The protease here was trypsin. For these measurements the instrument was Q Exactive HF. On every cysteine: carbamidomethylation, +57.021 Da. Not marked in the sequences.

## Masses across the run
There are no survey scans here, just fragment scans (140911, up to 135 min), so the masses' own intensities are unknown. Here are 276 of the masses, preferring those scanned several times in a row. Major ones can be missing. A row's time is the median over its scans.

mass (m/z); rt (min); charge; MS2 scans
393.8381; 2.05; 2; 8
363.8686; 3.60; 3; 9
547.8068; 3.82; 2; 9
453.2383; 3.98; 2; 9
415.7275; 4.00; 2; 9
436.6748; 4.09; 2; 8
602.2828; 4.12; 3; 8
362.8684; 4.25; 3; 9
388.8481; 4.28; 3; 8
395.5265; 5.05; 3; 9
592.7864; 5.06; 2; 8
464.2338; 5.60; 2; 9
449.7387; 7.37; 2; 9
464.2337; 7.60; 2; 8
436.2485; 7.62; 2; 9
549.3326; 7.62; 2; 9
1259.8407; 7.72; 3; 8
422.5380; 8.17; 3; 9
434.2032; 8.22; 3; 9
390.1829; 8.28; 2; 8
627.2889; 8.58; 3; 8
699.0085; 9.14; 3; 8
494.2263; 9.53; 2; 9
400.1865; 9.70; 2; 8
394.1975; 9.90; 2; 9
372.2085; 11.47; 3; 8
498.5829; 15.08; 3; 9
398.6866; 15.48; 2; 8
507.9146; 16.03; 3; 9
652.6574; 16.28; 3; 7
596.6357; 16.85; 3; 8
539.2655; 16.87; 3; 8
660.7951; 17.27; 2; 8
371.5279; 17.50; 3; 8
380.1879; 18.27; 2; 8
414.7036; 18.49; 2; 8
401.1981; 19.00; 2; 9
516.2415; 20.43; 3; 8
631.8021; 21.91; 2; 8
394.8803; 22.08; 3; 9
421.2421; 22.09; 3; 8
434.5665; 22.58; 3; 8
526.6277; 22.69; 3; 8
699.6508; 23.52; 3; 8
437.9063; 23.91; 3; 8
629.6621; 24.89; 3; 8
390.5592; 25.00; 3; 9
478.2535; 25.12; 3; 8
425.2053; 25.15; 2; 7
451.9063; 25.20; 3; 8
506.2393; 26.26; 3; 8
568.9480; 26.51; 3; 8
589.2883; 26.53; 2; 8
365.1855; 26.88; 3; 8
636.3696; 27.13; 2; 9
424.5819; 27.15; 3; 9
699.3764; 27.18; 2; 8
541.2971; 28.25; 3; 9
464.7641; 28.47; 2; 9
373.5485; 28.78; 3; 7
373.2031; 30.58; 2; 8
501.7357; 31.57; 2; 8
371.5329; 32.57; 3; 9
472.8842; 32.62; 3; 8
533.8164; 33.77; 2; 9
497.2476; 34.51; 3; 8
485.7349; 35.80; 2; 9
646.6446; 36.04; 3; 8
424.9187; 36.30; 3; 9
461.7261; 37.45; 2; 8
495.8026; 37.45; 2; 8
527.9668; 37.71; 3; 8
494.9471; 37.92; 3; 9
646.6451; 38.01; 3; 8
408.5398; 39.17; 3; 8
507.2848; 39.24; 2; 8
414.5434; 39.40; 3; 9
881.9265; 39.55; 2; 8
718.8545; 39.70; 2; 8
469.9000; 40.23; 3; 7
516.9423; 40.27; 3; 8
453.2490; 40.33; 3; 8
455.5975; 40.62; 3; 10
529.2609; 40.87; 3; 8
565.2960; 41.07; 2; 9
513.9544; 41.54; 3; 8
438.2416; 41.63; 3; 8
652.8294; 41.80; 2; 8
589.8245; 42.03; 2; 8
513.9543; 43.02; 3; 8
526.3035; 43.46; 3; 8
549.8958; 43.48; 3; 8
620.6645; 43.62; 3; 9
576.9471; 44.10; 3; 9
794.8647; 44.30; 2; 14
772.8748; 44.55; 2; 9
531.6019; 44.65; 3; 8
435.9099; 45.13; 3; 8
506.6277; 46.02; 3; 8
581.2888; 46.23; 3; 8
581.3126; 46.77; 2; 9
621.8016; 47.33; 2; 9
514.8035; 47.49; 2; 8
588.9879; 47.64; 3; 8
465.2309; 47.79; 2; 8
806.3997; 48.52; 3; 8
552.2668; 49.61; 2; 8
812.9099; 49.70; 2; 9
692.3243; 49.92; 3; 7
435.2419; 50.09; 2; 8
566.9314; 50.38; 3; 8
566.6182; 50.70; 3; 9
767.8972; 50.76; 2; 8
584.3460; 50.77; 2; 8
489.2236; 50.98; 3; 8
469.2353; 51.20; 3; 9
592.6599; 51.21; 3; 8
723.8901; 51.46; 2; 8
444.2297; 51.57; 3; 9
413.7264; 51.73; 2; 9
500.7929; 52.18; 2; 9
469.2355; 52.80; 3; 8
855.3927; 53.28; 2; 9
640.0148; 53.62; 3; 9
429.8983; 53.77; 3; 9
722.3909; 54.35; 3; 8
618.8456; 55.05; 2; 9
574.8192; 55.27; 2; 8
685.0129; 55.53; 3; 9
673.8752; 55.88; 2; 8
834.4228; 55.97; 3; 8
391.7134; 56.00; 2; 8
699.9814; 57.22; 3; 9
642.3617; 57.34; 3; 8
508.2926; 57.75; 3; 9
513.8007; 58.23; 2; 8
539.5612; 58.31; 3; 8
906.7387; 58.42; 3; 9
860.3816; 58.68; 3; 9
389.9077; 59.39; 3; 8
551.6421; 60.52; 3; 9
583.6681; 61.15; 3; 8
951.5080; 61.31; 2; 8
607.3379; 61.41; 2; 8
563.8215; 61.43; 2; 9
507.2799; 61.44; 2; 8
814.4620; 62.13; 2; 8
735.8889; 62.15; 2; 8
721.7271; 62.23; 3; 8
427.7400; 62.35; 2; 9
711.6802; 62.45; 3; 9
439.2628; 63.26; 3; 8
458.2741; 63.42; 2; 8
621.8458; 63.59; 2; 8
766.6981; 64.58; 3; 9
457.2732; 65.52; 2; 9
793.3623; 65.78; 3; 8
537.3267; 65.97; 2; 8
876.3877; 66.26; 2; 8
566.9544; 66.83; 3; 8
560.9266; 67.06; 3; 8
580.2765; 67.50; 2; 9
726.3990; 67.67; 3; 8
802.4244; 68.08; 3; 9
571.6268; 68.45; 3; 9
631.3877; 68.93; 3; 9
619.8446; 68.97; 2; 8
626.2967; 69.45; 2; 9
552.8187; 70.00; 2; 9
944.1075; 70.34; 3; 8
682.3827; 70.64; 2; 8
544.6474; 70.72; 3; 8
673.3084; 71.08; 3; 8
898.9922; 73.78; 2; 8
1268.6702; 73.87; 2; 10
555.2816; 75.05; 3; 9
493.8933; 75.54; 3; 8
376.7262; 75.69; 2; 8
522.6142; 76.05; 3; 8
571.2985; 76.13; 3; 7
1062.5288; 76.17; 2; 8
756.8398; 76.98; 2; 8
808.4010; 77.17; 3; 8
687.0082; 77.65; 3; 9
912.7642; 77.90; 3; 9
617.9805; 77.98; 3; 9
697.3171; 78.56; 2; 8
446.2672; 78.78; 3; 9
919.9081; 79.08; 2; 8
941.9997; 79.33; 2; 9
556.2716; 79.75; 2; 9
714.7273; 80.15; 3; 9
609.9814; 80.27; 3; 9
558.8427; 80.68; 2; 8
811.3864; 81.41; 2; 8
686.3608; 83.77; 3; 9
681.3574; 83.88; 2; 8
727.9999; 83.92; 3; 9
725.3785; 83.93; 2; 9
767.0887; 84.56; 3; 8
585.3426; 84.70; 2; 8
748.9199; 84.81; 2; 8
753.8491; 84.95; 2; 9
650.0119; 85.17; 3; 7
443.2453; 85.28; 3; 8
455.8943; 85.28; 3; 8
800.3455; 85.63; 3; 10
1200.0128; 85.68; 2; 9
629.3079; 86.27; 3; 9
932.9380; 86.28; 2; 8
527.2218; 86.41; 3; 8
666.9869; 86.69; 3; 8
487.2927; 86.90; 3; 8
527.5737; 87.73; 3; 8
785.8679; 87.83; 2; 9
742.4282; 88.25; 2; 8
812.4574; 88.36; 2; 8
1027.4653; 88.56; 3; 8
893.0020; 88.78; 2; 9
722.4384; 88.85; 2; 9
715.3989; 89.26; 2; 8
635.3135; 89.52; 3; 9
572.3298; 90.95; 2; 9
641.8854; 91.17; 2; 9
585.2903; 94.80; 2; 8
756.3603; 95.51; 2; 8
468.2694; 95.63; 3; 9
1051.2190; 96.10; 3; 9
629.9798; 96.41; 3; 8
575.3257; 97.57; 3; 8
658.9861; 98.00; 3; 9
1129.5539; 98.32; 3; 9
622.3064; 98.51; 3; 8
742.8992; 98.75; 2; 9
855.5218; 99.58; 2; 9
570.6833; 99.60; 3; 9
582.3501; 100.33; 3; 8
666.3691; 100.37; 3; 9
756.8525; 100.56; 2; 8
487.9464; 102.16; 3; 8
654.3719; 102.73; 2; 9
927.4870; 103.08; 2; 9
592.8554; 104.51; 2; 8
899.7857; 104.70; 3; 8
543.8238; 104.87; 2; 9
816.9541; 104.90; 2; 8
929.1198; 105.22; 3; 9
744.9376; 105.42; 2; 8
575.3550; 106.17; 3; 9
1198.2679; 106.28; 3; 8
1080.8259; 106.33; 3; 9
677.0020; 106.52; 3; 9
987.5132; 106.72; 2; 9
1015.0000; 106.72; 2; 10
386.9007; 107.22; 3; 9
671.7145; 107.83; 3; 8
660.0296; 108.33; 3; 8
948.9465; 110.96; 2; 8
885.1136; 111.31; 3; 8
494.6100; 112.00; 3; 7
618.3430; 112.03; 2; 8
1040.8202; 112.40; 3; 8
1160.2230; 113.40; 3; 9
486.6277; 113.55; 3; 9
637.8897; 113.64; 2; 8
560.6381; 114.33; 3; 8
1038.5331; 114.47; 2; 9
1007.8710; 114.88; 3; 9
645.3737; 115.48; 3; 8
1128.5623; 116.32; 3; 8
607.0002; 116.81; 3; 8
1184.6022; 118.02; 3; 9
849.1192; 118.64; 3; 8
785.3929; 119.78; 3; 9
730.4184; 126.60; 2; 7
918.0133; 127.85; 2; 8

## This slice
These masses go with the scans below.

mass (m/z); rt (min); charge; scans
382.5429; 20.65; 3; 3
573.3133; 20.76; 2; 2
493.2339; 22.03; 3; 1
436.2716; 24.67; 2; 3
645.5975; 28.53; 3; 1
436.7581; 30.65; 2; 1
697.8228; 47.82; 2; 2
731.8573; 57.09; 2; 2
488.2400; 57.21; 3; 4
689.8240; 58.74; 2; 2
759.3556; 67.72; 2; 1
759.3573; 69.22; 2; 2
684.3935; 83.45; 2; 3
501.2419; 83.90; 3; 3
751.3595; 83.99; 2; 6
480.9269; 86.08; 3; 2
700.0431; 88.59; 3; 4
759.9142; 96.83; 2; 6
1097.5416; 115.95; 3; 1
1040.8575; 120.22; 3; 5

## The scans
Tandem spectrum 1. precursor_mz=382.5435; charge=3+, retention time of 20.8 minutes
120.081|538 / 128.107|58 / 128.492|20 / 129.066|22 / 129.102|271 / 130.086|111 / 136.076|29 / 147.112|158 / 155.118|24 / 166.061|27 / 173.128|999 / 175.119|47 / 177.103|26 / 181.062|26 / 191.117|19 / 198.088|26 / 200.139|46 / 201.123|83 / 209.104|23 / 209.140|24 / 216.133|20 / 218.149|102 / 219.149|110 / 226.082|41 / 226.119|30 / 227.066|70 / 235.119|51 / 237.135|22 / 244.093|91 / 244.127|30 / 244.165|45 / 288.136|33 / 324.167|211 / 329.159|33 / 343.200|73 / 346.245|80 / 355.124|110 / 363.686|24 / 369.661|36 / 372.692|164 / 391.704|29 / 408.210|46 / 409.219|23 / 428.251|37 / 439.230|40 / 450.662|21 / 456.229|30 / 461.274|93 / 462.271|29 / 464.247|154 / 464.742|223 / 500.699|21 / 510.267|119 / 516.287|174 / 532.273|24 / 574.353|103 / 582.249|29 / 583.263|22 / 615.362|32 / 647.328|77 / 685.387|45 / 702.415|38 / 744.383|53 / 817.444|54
Assigned peaks: 147.112 is y1 +K, 218.149 is y2 +A, 346.245 is y3 +K, 461.274 is y4 +D, 574.353 is y5 +L, 702.415 is y6 +Q, 817.444 is y7 +D, 409.219 is y7++, 201.123 is b2 +SI, 464.742 is b8++, 129.102 is y1-H2O, 130.086 is y1-NH3, 200.139 is y2-H2O, 685.387 is y6-NH3, 343.200 is y6-NH3++, 464.247 is y8-H2O++, 456.229 is b8-NH3++, 173.128 is a2, 216.133 is internal DK-CO, 244.093 is internal QD, 244.127 is internal DK, 428.251 is internal LDKA
Interpretation: SIQDQLDKAK
Estimated confidence: confident
Close rivals: n/a

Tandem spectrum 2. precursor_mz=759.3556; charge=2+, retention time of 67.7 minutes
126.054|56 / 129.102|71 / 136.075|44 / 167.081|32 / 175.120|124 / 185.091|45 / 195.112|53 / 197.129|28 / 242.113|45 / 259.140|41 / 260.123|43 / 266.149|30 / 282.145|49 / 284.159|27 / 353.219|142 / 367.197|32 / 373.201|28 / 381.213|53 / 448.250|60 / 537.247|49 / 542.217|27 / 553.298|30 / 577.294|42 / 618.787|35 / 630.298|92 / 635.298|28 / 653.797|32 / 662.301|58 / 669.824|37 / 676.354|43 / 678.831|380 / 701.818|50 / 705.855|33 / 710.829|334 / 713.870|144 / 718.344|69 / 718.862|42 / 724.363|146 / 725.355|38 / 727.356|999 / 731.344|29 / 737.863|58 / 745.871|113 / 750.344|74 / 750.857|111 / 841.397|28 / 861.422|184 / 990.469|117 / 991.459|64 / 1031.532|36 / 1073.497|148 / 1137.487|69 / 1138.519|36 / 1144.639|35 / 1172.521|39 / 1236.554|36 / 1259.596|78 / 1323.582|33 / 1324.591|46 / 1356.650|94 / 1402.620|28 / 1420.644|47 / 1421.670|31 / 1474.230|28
Assigned peaks: 175.120 is y1 +R, 448.250 is y4 +TAT, 577.294 is y5 +E, 724.363 is y6 +F, 861.422 is y7 +H, 990.469 is y8 +E, 1137.487 is y9 +M[+15.9949], 1236.554 is y10 +V, 618.787 is y10++, 1323.582 is y11 +S, 662.301 is y11++, 1420.644 is y12 +P, 710.829 is y12++, 195.112 is b2 +PP, 282.145 is b3 +S, 381.213 is b4 +V, 259.140 is y2-NH3, 1073.497 is y9-CH4SO, 1259.596 is y11-CH4SO, 653.797 is y11-NH3++, 1356.650 is y12-CH4SO, 1402.620 is y12-H2O, 678.831 is y12-CH4SO++, 701.818 is y12-H2O++, 353.219 is a4, 727.356 is precursor-CH4SO++, 750.344 is precursor-H2O++, 266.149 is internal PSV-H2O, 284.159 is internal PSV, 1324.591 is y11 M+1
Interpretation: PPSVM[+15.9949]EHFETATR
Estimated confidence: confident
Close rivals: n/a

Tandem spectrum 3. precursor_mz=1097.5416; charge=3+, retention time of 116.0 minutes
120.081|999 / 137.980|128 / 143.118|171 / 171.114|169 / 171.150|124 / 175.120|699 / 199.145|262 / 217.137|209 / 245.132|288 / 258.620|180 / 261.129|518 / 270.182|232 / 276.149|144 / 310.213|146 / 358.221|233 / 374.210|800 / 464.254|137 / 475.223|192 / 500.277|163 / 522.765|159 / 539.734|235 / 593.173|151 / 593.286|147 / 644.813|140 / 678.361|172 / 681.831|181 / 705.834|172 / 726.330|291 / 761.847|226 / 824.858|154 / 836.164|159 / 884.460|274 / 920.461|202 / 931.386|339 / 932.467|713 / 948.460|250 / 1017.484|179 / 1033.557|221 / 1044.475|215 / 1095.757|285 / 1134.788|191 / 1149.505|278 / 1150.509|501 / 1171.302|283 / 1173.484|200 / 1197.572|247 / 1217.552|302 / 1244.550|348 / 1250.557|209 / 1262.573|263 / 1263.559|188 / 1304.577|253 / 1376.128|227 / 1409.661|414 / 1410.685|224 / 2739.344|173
Assigned peaks: no ion series assigned
Interpretation: unidentified

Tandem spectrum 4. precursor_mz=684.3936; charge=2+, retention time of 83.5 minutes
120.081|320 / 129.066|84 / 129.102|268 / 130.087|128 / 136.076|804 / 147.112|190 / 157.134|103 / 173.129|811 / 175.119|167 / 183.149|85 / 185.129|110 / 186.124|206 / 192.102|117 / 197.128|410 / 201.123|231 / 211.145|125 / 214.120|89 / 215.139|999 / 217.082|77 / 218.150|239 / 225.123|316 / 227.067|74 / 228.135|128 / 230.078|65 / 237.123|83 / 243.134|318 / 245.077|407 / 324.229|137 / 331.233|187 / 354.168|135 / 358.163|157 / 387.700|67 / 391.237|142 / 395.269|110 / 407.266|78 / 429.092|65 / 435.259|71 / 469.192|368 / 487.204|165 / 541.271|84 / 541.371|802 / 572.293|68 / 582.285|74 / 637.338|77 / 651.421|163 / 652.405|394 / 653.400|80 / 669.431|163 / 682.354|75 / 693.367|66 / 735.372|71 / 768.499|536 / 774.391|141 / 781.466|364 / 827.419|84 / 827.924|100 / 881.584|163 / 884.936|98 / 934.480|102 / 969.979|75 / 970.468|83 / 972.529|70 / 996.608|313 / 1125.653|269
Assigned peaks: no ion series assigned
Interpretation: none found

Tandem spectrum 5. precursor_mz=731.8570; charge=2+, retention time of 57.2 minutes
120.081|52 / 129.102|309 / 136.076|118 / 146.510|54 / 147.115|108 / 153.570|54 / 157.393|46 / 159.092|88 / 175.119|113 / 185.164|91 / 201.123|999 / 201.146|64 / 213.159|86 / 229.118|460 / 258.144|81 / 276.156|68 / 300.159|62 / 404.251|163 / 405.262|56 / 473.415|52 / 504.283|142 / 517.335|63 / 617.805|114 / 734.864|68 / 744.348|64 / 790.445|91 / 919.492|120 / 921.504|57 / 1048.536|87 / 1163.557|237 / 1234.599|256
Assigned peaks: 147.115 is y1 +K, 276.156 is y2 +E, 404.251 is y3 +K, 517.335 is y4 +I, 790.445 is y6 +SW, 919.492 is y7 +E, 1048.536 is y8 +E, 1163.557 is y9 +D, 1234.599 is y10 +A, 617.805 is y10++, 229.118 is b2 +DI, 300.159 is b3 +A, 129.102 is y1-H2O, 258.144 is y2-H2O, 201.123 is a2, 159.092 is imm(W)
Interpretation: DIADEESWIKEK
Estimated confidence: confident
Close rivals: n/a

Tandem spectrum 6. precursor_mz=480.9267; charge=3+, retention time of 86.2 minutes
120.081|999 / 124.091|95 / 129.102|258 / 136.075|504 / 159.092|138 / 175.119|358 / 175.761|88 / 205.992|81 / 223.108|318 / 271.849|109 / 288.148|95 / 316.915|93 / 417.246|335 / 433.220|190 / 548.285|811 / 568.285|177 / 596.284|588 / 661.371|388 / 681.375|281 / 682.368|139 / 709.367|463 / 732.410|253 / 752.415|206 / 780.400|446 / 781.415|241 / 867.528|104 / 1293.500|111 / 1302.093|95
Assigned peaks: 175.119 is y1 +R, 417.246 is y3 +LE, 548.285 is y4 +M, 661.371 is y5 +I, 732.410 is y6 +A, 433.220 is b3 +REF, 596.284 is b4 +Y, 709.367 is b5 +I, 780.400 is b6 +A, 568.285 is a4, 681.375 is a5, 752.415 is a6, 120.081 is imm(F), 136.075 is imm(Y)
Interpretation: REFYIAIMLER
Estimated confidence: confident
Close rivals: n/a

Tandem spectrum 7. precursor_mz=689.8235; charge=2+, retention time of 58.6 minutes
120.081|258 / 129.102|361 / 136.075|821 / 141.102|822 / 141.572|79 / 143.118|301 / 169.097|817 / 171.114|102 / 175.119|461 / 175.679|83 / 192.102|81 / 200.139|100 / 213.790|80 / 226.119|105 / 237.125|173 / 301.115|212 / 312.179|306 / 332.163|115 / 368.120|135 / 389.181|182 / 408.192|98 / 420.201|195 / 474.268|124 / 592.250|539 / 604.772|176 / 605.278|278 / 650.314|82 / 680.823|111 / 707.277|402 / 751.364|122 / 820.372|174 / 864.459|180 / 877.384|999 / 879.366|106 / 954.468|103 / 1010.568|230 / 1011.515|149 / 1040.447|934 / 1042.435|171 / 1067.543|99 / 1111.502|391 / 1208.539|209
Assigned peaks: 175.119 is y1 +R, 420.201 is y3 +NM, 592.250 is y5 +GD, 707.277 is y6 +D, 877.384 is y8 +GL, 1040.447 is y9 +Y, 1208.539 is y11 +PA, 604.772 is y11++, 171.114 is b2 +GI, 143.118 is a2, 680.823 is precursor-H2O++, 141.102 is internal PA-CO, 169.097 is internal PA, 332.163 is internal PAY, 389.181 is internal PAYG, 136.075 is imm(Y)
Interpretation: GIPAYGLDGDNMR
Estimated confidence: confident
Close rivals: n/a

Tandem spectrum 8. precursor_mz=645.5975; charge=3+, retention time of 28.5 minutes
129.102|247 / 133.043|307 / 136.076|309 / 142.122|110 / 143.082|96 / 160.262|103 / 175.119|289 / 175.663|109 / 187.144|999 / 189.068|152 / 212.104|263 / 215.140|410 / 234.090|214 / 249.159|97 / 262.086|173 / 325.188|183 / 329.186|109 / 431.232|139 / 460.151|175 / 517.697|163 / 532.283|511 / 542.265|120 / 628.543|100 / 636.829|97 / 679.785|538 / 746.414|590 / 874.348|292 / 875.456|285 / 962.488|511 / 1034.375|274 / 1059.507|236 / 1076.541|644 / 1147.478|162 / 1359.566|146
Assigned peaks: 175.119 is y1 +R, 542.265 is y4 +HTE, 874.348 is y7 +GCD, 1034.375 is y8 +C, 517.697 is y8++, 1147.478 is y9 +L, 679.785 is y11++ +PN, 262.086 is b2 +CT, 460.151 is b4-H2O, 133.043 is a1, 234.090 is a2, 325.188 is internal PNL
Interpretation: CTESVPNLCGCDHTER
Estimated confidence: probable
Close rivals: n/a

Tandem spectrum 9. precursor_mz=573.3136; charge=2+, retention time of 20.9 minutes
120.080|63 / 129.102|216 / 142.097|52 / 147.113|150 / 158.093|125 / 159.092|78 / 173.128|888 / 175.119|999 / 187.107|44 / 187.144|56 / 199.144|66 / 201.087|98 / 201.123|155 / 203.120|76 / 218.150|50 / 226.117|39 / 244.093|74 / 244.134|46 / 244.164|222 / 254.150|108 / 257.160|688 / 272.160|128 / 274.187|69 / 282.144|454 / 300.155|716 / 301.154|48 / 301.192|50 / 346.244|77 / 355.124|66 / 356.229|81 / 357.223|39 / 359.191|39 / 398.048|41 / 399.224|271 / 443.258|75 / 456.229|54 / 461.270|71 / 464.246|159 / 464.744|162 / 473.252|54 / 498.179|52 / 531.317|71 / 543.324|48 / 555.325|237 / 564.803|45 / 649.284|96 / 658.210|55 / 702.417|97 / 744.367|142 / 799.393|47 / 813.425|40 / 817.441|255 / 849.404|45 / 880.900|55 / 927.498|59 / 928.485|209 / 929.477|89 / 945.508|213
Same neutral mass as scan 1, at another charge and at about the same time. Shared peaks include that scan's b2, b8++, y1, y2, y3, y4, y6 and y7.
Assigned peaks: 147.113 is y1 +K, 218.150 is y2 +A, 346.244 is y3 +K, 461.270 is y4 +D, 702.417 is y6 +QL, 817.441 is y7 +D, 945.508 is y8 +Q, 473.252 is y8++, 201.123 is b2 +SI, 928.485 is b8, 464.744 is b8++, 129.102 is y1-H2O, 443.258 is y4-H2O, 927.498 is y8-H2O, 464.246 is y8-H2O++, 456.229 is b8-NH3++, 173.128 is a2, 301.192 is a3, 564.803 is precursor-NH3++
Interpretation: SIQDQLDKAK
Estimated confidence: confident
Close rivals: n/a

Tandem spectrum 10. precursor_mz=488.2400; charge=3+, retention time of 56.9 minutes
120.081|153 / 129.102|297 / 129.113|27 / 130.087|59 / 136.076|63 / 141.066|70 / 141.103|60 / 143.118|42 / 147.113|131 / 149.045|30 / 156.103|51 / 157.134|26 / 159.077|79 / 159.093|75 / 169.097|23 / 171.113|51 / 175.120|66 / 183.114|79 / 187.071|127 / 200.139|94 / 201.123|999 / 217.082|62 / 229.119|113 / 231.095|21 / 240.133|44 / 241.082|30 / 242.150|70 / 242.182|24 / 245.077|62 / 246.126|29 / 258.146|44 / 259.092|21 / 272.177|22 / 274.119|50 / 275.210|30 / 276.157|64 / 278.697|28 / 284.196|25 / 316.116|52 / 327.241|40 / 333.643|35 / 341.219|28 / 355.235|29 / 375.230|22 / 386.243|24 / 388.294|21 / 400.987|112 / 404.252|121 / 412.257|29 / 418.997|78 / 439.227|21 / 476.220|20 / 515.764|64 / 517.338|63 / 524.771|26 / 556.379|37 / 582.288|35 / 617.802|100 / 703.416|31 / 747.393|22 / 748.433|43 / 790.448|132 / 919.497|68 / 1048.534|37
Same neutral mass as scan 5, in a different charge state and at about the same time. The peaks in common include scan 5's y1, y2, y3, y4, y6, y7, y8 and y10++.
Assigned peaks: 147.113 is y1 +K, 276.157 is y2 +E, 404.252 is y3 +K, 517.338 is y4 +I, 703.416 is y5 +W, 790.448 is y6 +S, 919.497 is y7 +E, 1048.534 is y8 +E, 524.771 is y8++, 582.288 is y9++ +D, 617.802 is y10++ +A, 229.119 is b2 +DI, 129.102 is y1-H2O, 130.087 is y1-NH3, 258.146 is y2-H2O, 386.243 is y3-H2O, 515.764 is y8-H2O++, 201.123 is a2, 159.077 is internal AD-CO, 187.071 is internal AD, 217.082 is internal ES, 241.082 is internal EE-H2O, 245.077 is internal DE, 246.126 is internal SW-CO, 259.092 is internal EE, 274.119 is internal SW, 316.116 is internal ADE, 159.093 is imm(W)
Interpretation: DIADEESWIKEK
Estimated confidence: confident
Close rivals: n/a

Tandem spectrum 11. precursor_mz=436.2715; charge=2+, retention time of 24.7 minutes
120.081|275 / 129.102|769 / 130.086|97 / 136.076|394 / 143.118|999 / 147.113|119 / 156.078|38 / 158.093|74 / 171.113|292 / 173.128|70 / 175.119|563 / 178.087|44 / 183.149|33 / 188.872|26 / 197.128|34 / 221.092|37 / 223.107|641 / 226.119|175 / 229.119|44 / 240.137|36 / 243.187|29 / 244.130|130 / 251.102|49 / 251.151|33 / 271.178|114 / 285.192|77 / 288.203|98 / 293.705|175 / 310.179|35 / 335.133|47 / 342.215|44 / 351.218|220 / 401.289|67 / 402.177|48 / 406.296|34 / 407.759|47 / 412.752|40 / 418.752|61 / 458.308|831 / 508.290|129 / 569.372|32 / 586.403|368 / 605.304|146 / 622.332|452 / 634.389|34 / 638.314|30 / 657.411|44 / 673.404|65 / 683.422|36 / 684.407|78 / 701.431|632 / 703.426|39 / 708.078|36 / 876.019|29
Assigned peaks: 175.119 is y1 +R, 288.203 is y2 +L, 401.289 is y3 +L, 458.308 is y4 +G, 586.403 is y5 +K, 293.705 is y5++, 701.431 is y6 +D, 351.218 is y6++, 407.759 is y7++ +L, 171.113 is b2 +GL, 158.093 is y1-NH3, 271.178 is y2-NH3, 569.372 is y5-NH3, 285.192 is y5-NH3++, 683.422 is y6-H2O, 684.407 is y6-NH3, 342.215 is y6-H2O++, 143.118 is a2, 229.119 is internal LD, 244.130 is internal DK
Interpretation: GLDKGLLR
Estimated confidence: confident
Close rivals: n/a

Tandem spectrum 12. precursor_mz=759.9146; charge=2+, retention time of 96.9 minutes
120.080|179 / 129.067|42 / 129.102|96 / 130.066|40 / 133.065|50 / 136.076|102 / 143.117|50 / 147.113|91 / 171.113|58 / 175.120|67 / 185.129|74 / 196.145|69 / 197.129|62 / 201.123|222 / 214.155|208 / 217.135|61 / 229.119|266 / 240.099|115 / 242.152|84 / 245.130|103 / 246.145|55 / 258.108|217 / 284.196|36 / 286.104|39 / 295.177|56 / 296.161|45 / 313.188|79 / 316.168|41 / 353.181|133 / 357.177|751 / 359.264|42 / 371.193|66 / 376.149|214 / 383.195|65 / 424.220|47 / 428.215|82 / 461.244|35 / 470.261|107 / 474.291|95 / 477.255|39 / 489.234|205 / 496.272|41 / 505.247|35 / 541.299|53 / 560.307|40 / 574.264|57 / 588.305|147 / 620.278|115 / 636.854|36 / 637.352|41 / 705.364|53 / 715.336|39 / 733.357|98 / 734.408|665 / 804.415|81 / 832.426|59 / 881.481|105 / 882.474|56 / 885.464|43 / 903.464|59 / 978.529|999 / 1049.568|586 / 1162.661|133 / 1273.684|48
Assigned peaks: 147.113 is y1 +K, 359.264 is y3 +LV, 474.291 is y4 +D, 637.352 is y5 +Y, 734.408 is y6 +P, 881.481 is y7 +F, 978.529 is y8 +P, 1049.568 is y9 +A, 1162.661 is y10 +I, 229.119 is b2 +VE, 357.177 is b3 +Q, 470.261 is b4 +I, 541.299 is b5 +A, 882.474 is b8 +PFP, 129.102 is y1-H2O, 1273.684 is y11-NH3, 636.854 is y11-H2O++, 201.123 is a2, 185.129 is internal IA, 214.155 is internal QI-CO, 217.135 is internal PF-CO, 240.099 is internal EQ-H2O, 242.152 is internal QI, 245.130 is internal PF, 258.108 is internal EQ, 313.188 is internal QIA, 316.168 is internal APF, 353.181 is internal EQI-H2O, 371.193 is internal EQI, 376.149 is internal PYD, 489.234 is internal PYDL, 505.247 is internal PFPY, 588.305 is internal PYDLV, 733.357 is internal PFPYDL, 120.080 is imm(F), 136.076 is imm(Y)
Interpretation: VEQIAPFPYDLVK
Estimated confidence: confident
Close rivals: n/a

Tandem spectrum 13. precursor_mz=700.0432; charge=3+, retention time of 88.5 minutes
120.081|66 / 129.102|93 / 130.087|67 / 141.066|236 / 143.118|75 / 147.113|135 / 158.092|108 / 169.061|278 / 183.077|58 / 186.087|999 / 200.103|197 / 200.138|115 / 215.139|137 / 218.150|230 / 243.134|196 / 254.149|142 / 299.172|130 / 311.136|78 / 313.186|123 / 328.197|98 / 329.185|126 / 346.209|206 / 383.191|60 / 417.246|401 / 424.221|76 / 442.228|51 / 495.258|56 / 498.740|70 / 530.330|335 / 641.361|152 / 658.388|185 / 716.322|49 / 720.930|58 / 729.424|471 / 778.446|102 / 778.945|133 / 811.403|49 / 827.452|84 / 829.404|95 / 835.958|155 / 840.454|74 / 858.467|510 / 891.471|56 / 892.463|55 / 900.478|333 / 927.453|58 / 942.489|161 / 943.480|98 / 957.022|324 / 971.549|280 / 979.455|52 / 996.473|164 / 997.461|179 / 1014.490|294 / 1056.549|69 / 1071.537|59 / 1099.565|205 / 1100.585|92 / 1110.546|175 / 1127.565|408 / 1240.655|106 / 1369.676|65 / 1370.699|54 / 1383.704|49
Assigned peaks: 147.113 is y1 +K, 218.150 is y2 +A, 346.209 is y3 +Q, 417.246 is y4 +A, 530.330 is y5 +L, 658.388 is y6 +Q, 729.424 is y7 +A, 858.467 is y8 +E, 971.549 is y9 +L, 720.930 is y13++, 778.446 is y14++ +D, 835.958 is y15++ +D, 900.478 is y16++ +E, 957.022 is y17++ +L, 186.087 is b2 +AN, 299.172 is b3 +L, 927.453 is b8, 1014.490 is b9 +S, 1127.565 is b10 +I, 1240.655 is b11 +L, 129.102 is y1-H2O, 130.087 is y1-NH3, 200.138 is y2-H2O, 328.197 is y3-H2O, 329.185 is y3-NH3, 641.361 is y6-NH3, 840.454 is y8-H2O, 891.471 is y16-H2O++, 169.061 is b2-NH3, 996.473 is b9-H2O, 997.461 is b9-NH3, 498.740 is b9-H2O++, 1110.546 is b10-NH3, 158.092 is a2, 200.103 is internal AQ, 215.139 is internal LE-CO, 243.134 is internal LE, 313.186 is internal AQL, 442.228 is internal LEAQ, 778.945 is y14++ M+1
Interpretation: ANLEDDRLSILEAQLAQAK
Estimated confidence: confident
Close rivals: n/a

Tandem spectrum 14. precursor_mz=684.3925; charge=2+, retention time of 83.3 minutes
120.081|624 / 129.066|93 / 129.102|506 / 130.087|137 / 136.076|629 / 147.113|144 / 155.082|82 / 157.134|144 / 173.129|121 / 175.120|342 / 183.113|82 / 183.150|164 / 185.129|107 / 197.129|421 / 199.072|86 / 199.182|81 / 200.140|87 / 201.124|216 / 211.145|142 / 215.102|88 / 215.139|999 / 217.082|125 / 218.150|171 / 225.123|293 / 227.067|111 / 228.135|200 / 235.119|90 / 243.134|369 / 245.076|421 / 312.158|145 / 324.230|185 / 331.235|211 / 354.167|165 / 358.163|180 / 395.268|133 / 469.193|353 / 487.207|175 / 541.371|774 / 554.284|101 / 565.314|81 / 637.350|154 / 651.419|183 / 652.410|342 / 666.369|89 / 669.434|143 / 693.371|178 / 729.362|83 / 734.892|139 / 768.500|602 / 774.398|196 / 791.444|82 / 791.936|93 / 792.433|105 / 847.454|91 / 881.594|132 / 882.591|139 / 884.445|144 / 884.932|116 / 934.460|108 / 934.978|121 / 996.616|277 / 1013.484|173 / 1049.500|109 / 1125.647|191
Assigned peaks: no ion series assigned
Interpretation: no confident match

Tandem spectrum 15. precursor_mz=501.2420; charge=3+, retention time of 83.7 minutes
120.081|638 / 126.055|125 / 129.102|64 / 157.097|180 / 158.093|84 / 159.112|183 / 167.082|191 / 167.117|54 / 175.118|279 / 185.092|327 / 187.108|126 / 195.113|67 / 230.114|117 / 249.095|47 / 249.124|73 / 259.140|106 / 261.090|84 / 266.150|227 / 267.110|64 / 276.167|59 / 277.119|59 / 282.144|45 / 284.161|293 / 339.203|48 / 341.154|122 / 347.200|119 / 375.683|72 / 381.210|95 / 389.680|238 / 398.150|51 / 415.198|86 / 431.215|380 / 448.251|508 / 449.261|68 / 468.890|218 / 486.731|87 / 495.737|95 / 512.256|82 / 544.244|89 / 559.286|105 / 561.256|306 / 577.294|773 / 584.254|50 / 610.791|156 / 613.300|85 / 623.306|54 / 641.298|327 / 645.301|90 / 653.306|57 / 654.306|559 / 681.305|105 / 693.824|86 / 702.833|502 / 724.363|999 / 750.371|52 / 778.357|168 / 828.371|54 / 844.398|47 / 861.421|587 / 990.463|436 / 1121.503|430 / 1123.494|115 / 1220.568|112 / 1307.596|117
Compared with scan 2, this peptide measures about 15.99 Da lighter. Shared peaks include scan 2's b3, b4, y1, y4, y5, y6, y7 and y8. Moved by the same mass, divided by the ion's charge: that scan's y9 to 1121.503, y10 to 1220.568, y10++ to 610.791, y11 to 1307.596, y11++ to 654.306.
Assigned peaks: 175.118 is y1 +R, 276.167 is y2 +T, 347.200 is y3 +A, 448.251 is y4 +T, 577.294 is y5 +E, 724.363 is y6 +F, 861.421 is y7 +H, 431.215 is y7++, 990.463 is y8 +E, 495.737 is y8++, 1121.503 is y9 +M, 561.256 is y9++, 1220.568 is y10 +V, 610.791 is y10++, 1307.596 is y11 +S, 654.306 is y11++, 702.833 is y12++ +P, 468.890 is y12+++, 195.113 is b2 +PP, 282.144 is b3 +S, 381.210 is b4 +V, 512.256 is b5 +M, 641.298 is b6 +E, 778.357 is b7 +H, 389.680 is b7++, 158.093 is y1-NH3, 259.140 is y2-NH3, 559.286 is y5-H2O, 844.398 is y7-NH3, 486.731 is y8-H2O++, 645.301 is y11-H2O++, 693.824 is y12-H2O++, 167.117 is a2, 613.300 is a6, 157.097 is internal PS-CO, 159.112 is internal SV-CO, 167.082 is internal PS-H2O, 185.092 is internal PS, 187.108 is internal SV, 249.124 is internal FE-CO, 261.090 is internal ME, 266.150 is internal PSV-H2O, 267.110 is internal EH, 277.119 is internal FE, 284.161 is internal PSV, 398.150 is internal MEH, 415.198 is internal PSVM, 544.244 is internal PSVME, 681.305 is internal PSVMEH, 120.081 is imm(F)
Interpretation: PPSVMEHFETATR
Estimated confidence: confident
Close rivals: n/a

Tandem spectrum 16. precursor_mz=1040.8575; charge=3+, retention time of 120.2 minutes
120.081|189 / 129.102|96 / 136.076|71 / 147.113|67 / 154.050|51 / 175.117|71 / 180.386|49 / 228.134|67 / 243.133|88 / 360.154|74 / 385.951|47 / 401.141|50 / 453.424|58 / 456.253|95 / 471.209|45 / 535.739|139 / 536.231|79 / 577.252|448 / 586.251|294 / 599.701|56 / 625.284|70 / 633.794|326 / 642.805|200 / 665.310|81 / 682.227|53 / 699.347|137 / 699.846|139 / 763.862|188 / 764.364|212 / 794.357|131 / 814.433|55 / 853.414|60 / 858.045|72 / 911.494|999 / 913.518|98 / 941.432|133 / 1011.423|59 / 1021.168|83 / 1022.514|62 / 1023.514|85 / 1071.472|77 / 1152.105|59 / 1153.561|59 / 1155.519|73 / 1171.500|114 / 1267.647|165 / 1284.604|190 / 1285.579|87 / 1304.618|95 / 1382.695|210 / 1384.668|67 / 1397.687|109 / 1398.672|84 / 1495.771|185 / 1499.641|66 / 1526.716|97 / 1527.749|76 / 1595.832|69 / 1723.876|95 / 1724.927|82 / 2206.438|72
Assigned peaks: no ion series assigned
Interpretation: no confident match

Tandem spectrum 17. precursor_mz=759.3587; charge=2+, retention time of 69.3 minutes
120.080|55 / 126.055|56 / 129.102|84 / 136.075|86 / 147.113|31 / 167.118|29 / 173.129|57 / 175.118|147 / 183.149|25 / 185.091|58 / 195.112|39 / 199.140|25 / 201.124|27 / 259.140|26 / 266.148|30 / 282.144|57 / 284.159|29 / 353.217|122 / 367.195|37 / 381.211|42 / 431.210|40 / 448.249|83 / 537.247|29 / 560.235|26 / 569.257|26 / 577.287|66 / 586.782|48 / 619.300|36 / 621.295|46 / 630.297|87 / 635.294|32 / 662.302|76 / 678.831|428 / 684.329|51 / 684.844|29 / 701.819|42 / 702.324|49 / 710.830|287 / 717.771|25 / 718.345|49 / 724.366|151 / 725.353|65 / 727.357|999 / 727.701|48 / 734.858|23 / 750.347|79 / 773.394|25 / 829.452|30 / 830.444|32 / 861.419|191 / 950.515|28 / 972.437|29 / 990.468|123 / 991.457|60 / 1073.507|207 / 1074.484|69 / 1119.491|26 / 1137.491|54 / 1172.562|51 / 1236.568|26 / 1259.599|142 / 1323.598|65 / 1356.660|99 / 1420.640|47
Same precursor as scan 2, but 2 min later. The peaks in common include scan 2's y7, y8, y9, y10, y11, y11++, y12 and y12++.
Assigned peaks: 175.118 is y1 +R, 448.249 is y4 +TAT, 577.287 is y5 +E, 724.366 is y6 +F, 861.419 is y7 +H, 431.210 is y7++, 990.468 is y8 +E, 1137.491 is y9 +M[+15.9949], 569.257 is y9++, 1236.568 is y10 +V, 1323.598 is y11 +S, 662.302 is y11++, 1420.640 is y12 +P, 710.830 is y12++, 195.112 is b2 +PP, 282.144 is b3 +S, 381.211 is b4 +V, 259.140 is y2-NH3, 972.437 is y8-H2O, 1119.491 is y9-H2O, 1172.562 is y10-CH4SO, 1259.599 is y11-CH4SO, 678.831 is y12-CH4SO++, 701.819 is y12-H2O++, 702.324 is y12-NH3++, 167.118 is a2, 353.217 is a4, 727.357 is precursor-CH4SO++, 750.347 is precursor-H2O++, 266.148 is internal PSV-H2O, 284.159 is internal PSV, 560.235 is internal PSVM[+15.9949]E, 120.080 is imm(F)
Interpretation: PPSVM[+15.9949]EHFETATR
Estimated confidence: confident
Close rivals: n/a

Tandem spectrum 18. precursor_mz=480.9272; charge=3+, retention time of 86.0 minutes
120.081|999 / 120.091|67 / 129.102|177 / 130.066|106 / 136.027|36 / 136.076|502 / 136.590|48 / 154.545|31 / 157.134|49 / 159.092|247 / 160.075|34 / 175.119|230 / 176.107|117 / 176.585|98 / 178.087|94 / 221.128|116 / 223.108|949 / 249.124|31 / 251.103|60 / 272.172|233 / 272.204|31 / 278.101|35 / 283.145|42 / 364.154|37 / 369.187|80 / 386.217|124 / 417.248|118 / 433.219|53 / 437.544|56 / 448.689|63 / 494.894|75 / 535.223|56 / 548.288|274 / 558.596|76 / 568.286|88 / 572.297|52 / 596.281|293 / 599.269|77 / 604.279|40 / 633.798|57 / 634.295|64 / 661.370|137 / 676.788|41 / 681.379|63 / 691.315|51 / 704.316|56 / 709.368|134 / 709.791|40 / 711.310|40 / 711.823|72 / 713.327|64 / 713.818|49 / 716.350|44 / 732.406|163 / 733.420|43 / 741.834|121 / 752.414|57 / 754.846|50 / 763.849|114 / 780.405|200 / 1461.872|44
The same precursor as scan 6 and at about the same time. Recurring here: scan 6's b4, b5, b6, y1, y3, y4, y5 and y6.
Assigned peaks: 175.119 is y1 +R, 417.248 is y3 +LE, 548.288 is y4 +M, 661.370 is y5 +I, 732.406 is y6 +A, 433.219 is b3 +REF, 596.281 is b4 +Y, 709.368 is b5 +I, 780.405 is b6 +A, 568.286 is a4, 752.414 is a6, 120.081 is imm(F), 136.076 is imm(Y)
Interpretation: REFYIAIMLER
Estimated confidence: confident
Close rivals: n/a

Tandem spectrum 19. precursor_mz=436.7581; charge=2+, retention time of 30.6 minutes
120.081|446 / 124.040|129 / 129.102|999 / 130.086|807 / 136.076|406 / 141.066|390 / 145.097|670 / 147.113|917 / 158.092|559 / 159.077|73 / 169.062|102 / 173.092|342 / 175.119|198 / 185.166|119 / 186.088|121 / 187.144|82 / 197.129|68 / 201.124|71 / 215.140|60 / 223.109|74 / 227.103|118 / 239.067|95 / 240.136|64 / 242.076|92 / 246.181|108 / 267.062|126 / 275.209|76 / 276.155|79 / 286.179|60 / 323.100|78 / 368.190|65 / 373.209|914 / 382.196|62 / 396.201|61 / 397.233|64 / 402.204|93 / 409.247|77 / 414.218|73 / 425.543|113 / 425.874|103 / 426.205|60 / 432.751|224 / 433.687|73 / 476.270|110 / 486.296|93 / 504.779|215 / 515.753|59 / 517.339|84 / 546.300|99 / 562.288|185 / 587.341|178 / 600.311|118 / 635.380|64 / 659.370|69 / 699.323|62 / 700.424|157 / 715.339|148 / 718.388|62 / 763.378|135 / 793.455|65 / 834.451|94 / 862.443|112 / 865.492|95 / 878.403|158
Assigned peaks: 147.113 is y1 +K, 276.155 is y2 +E, 373.209 is y3 +P, 486.296 is y4 +I, 587.341 is y5 +T, 700.424 is y6 +I, 173.092 is b2 +TA, 286.179 is b3 +I, 129.102 is y1-H2O, 130.086 is y1-NH3, 145.097 is a2
Interpretation: TAITIPEK
Estimated confidence: confident
Close rivals: n/a

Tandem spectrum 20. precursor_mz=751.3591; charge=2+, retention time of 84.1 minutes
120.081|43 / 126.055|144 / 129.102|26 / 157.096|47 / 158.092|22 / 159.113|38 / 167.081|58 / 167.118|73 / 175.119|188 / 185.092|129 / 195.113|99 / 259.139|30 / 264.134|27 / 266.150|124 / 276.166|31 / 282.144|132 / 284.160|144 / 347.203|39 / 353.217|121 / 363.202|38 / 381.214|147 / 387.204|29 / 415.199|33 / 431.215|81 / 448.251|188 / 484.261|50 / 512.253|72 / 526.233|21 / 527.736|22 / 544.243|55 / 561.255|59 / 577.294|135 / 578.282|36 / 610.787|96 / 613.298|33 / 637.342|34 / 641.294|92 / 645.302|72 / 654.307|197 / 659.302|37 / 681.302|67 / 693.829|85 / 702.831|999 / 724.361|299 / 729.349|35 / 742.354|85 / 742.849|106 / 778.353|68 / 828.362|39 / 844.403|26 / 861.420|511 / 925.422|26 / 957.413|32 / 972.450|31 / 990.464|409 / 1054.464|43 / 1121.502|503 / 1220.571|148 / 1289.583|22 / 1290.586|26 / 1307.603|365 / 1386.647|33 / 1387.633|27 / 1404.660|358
Same neutral mass as scan 15, at another charge and at about the same time. Recurring here: scan 15's y8, y9, y9++, y10, y10++, y11, y11++ and y12++.
Assigned peaks: 175.119 is y1 +R, 276.166 is y2 +T, 347.203 is y3 +A, 448.251 is y4 +T, 577.294 is y5 +E, 724.361 is y6 +F, 861.420 is y7 +H, 431.215 is y7++, 990.464 is y8 +E, 1121.502 is y9 +M, 561.255 is y9++, 1220.571 is y10 +V, 610.787 is y10++, 1307.603 is y11 +S, 654.307 is y11++, 1404.660 is y12 +P, 702.831 is y12++, 195.113 is b2 +PP, 282.144 is b3 +S, 381.214 is b4 +V, 512.253 is b5 +M, 641.294 is b6 +E, 778.353 is b7 +H, 925.422 is b8 +F, 1054.464 is b9 +E, 527.736 is b9++, 158.092 is y1-NH3, 259.139 is y2-NH3, 972.450 is y8-H2O, 1289.583 is y11-H2O, 1290.586 is y11-NH3, 645.302 is y11-H2O++, 1386.647 is y12-H2O, 1387.633 is y12-NH3, 693.829 is y12-H2O++, 264.134 is b3-H2O, 363.202 is b4-H2O, 167.118 is a2, 353.217 is a4, 484.261 is a5, 613.298 is a6, 742.354 is precursor-H2O++, 742.849 is precursor-NH3++, 157.096 is internal PS-CO, 167.081 is internal PS-H2O, 185.092 is internal PS, 266.150 is internal PSV-H2O, 284.160 is internal PSV, 415.199 is internal PSVM, 544.243 is internal PSVME, 681.302 is internal PSVMEH, 120.081 is imm(F)
Interpretation: PPSVMEHFETATR
Estimated confidence: confident
Close rivals: n/a

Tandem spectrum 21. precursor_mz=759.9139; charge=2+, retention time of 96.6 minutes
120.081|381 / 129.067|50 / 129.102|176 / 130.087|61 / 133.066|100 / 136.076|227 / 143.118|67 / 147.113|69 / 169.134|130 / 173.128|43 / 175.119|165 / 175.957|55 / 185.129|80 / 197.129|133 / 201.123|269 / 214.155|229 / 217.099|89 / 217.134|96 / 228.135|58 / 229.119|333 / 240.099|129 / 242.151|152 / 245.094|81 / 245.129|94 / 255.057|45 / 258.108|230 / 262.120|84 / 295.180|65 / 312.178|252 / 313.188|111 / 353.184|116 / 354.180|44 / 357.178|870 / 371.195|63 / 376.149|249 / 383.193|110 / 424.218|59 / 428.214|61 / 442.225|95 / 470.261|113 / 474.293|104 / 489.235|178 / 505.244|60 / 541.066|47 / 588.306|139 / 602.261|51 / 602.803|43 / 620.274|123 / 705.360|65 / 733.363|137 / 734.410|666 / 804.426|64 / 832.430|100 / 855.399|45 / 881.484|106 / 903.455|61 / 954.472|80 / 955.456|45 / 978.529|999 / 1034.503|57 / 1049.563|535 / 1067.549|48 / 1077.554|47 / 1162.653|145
The same precursor as scan 12 and at about the same time. Recurring here: that scan's b4, y1, y4, y6, y7, y8, y9 and y10.
Assigned peaks: 147.113 is y1 +K, 474.293 is y4 +DLV, 734.410 is y6 +PY, 881.484 is y7 +F, 978.529 is y8 +P, 1049.563 is y9 +A, 1162.653 is y10 +I, 229.119 is b2 +VE, 357.178 is b3 +Q, 470.261 is b4 +I, 129.102 is y1-H2O, 130.087 is y1-NH3, 201.123 is a2, 185.129 is internal IA, 214.155 is internal QI-CO, 217.134 is internal PF-CO, 240.099 is internal EQ-H2O, 242.151 is internal QI, 245.129 is internal PF, 258.108 is internal EQ, 313.188 is internal QIA, 353.184 is internal EQI-H2O, 371.195 is internal EQI, 376.149 is internal PYD, 489.235 is internal PYDL, 505.244 is internal PFPY, 588.306 is internal PYDLV, 620.274 is internal PFPYD, 120.081 is imm(F), 136.076 is imm(Y)
Interpretation: VEQIAPFPYDLVK
Estimated confidence: confident
Close rivals: n/a

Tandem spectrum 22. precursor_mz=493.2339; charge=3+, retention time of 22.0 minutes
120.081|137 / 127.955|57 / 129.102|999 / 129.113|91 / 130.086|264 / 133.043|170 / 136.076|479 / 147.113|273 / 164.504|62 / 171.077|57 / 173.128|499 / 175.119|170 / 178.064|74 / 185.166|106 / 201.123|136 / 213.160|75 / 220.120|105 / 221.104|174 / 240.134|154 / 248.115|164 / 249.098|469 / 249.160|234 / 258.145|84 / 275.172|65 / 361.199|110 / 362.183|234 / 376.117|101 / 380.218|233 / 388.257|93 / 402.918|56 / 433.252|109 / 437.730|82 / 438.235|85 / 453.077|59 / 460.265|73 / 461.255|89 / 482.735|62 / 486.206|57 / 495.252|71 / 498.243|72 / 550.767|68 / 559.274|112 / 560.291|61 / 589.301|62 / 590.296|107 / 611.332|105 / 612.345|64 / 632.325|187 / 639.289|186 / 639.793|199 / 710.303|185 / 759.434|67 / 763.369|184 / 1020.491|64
Assigned peaks: 175.119 is y1 +R, 759.434 is y6, 380.218 is y6++, 437.730 is y7++ +D, 559.274 is y9++ +QD, 639.289 is y10++ +C, 201.123 is b2 +SL, 550.767 is y9-NH3++, 173.128 is a2, 129.113 is imm(R), 133.043 is imm(C(cam)), 438.235 is y7++ M+1, 639.793 is y10++ M+1
Interpretation: SLCQDDTPMVRR
Estimated confidence: probable
Close rivals: n/a

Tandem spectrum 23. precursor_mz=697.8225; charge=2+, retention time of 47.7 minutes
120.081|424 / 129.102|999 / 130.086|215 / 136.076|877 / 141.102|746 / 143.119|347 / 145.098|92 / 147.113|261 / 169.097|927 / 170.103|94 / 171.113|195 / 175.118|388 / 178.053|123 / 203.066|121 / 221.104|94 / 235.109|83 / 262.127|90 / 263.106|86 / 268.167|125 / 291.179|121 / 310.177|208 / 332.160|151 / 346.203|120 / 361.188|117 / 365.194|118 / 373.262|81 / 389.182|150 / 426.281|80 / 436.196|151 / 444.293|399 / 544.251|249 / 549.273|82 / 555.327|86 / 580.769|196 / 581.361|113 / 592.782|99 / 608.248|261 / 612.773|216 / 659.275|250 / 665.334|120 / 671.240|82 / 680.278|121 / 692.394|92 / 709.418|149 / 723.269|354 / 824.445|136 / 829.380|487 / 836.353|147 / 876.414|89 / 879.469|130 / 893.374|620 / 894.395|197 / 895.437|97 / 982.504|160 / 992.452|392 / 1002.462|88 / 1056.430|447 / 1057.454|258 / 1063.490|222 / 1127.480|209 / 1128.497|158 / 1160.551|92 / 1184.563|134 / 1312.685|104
Against scan 7, this peptide measures about 16.00 Da heavier. Recurring here: scan 7's b2 and y1. Shifted by that mass: scan 7's y3 to 436.196, y5 to 608.248, y6 to 723.269, y8 to 893.374, y9 to 1056.430.
Assigned peaks: 175.118 is y1 +R, 436.196 is y3 +NM[+15.9949], 608.248 is y5 +GD, 723.269 is y6 +D, 836.353 is y7 +L, 893.374 is y8 +G, 1056.430 is y9 +Y, 1127.480 is y10 +A, 612.773 is y11++ +P, 171.113 is b2 +GI, 268.167 is b3 +P, 659.275 is y6-CH4SO, 829.380 is y8-CH4SO, 580.769 is y11-CH4SO++, 143.119 is a2, 332.160 is internal PAY, 389.182 is internal PAYG, 136.076 is imm(Y)
Interpretation: GIPAYGLDGDNM[+15.9949]R
Estimated confidence: confident
Close rivals: n/a

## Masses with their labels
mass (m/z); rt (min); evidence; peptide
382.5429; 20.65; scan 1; SIQDQLDKAK
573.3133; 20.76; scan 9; SIQDQLDKAK
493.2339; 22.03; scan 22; SLCQDDTPMVRR
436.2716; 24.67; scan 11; GLDKGLLR
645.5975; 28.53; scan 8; CTESVPNLCGCDHTER
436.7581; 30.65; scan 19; TAITIPEK
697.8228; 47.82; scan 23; GIPAYGLDGDNM[+15.9949]R
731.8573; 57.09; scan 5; DIADEESWIKEK
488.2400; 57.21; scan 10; DIADEESWIKEK
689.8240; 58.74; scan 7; GIPAYGLDGDNMR
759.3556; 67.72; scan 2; PPSVM[+15.9949]EHFETATR
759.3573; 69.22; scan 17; PPSVM[+15.9949]EHFETATR
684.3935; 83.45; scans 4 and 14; unlabelled
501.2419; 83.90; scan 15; PPSVMEHFETATR
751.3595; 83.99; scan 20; PPSVMEHFETATR
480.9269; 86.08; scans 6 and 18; REFYIAIMLER
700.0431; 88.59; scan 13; ANLEDDRLSILEAQLAQAK
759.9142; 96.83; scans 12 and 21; VEQIAPFPYDLVK
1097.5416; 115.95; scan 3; unlabelled
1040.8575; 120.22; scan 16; unlabelled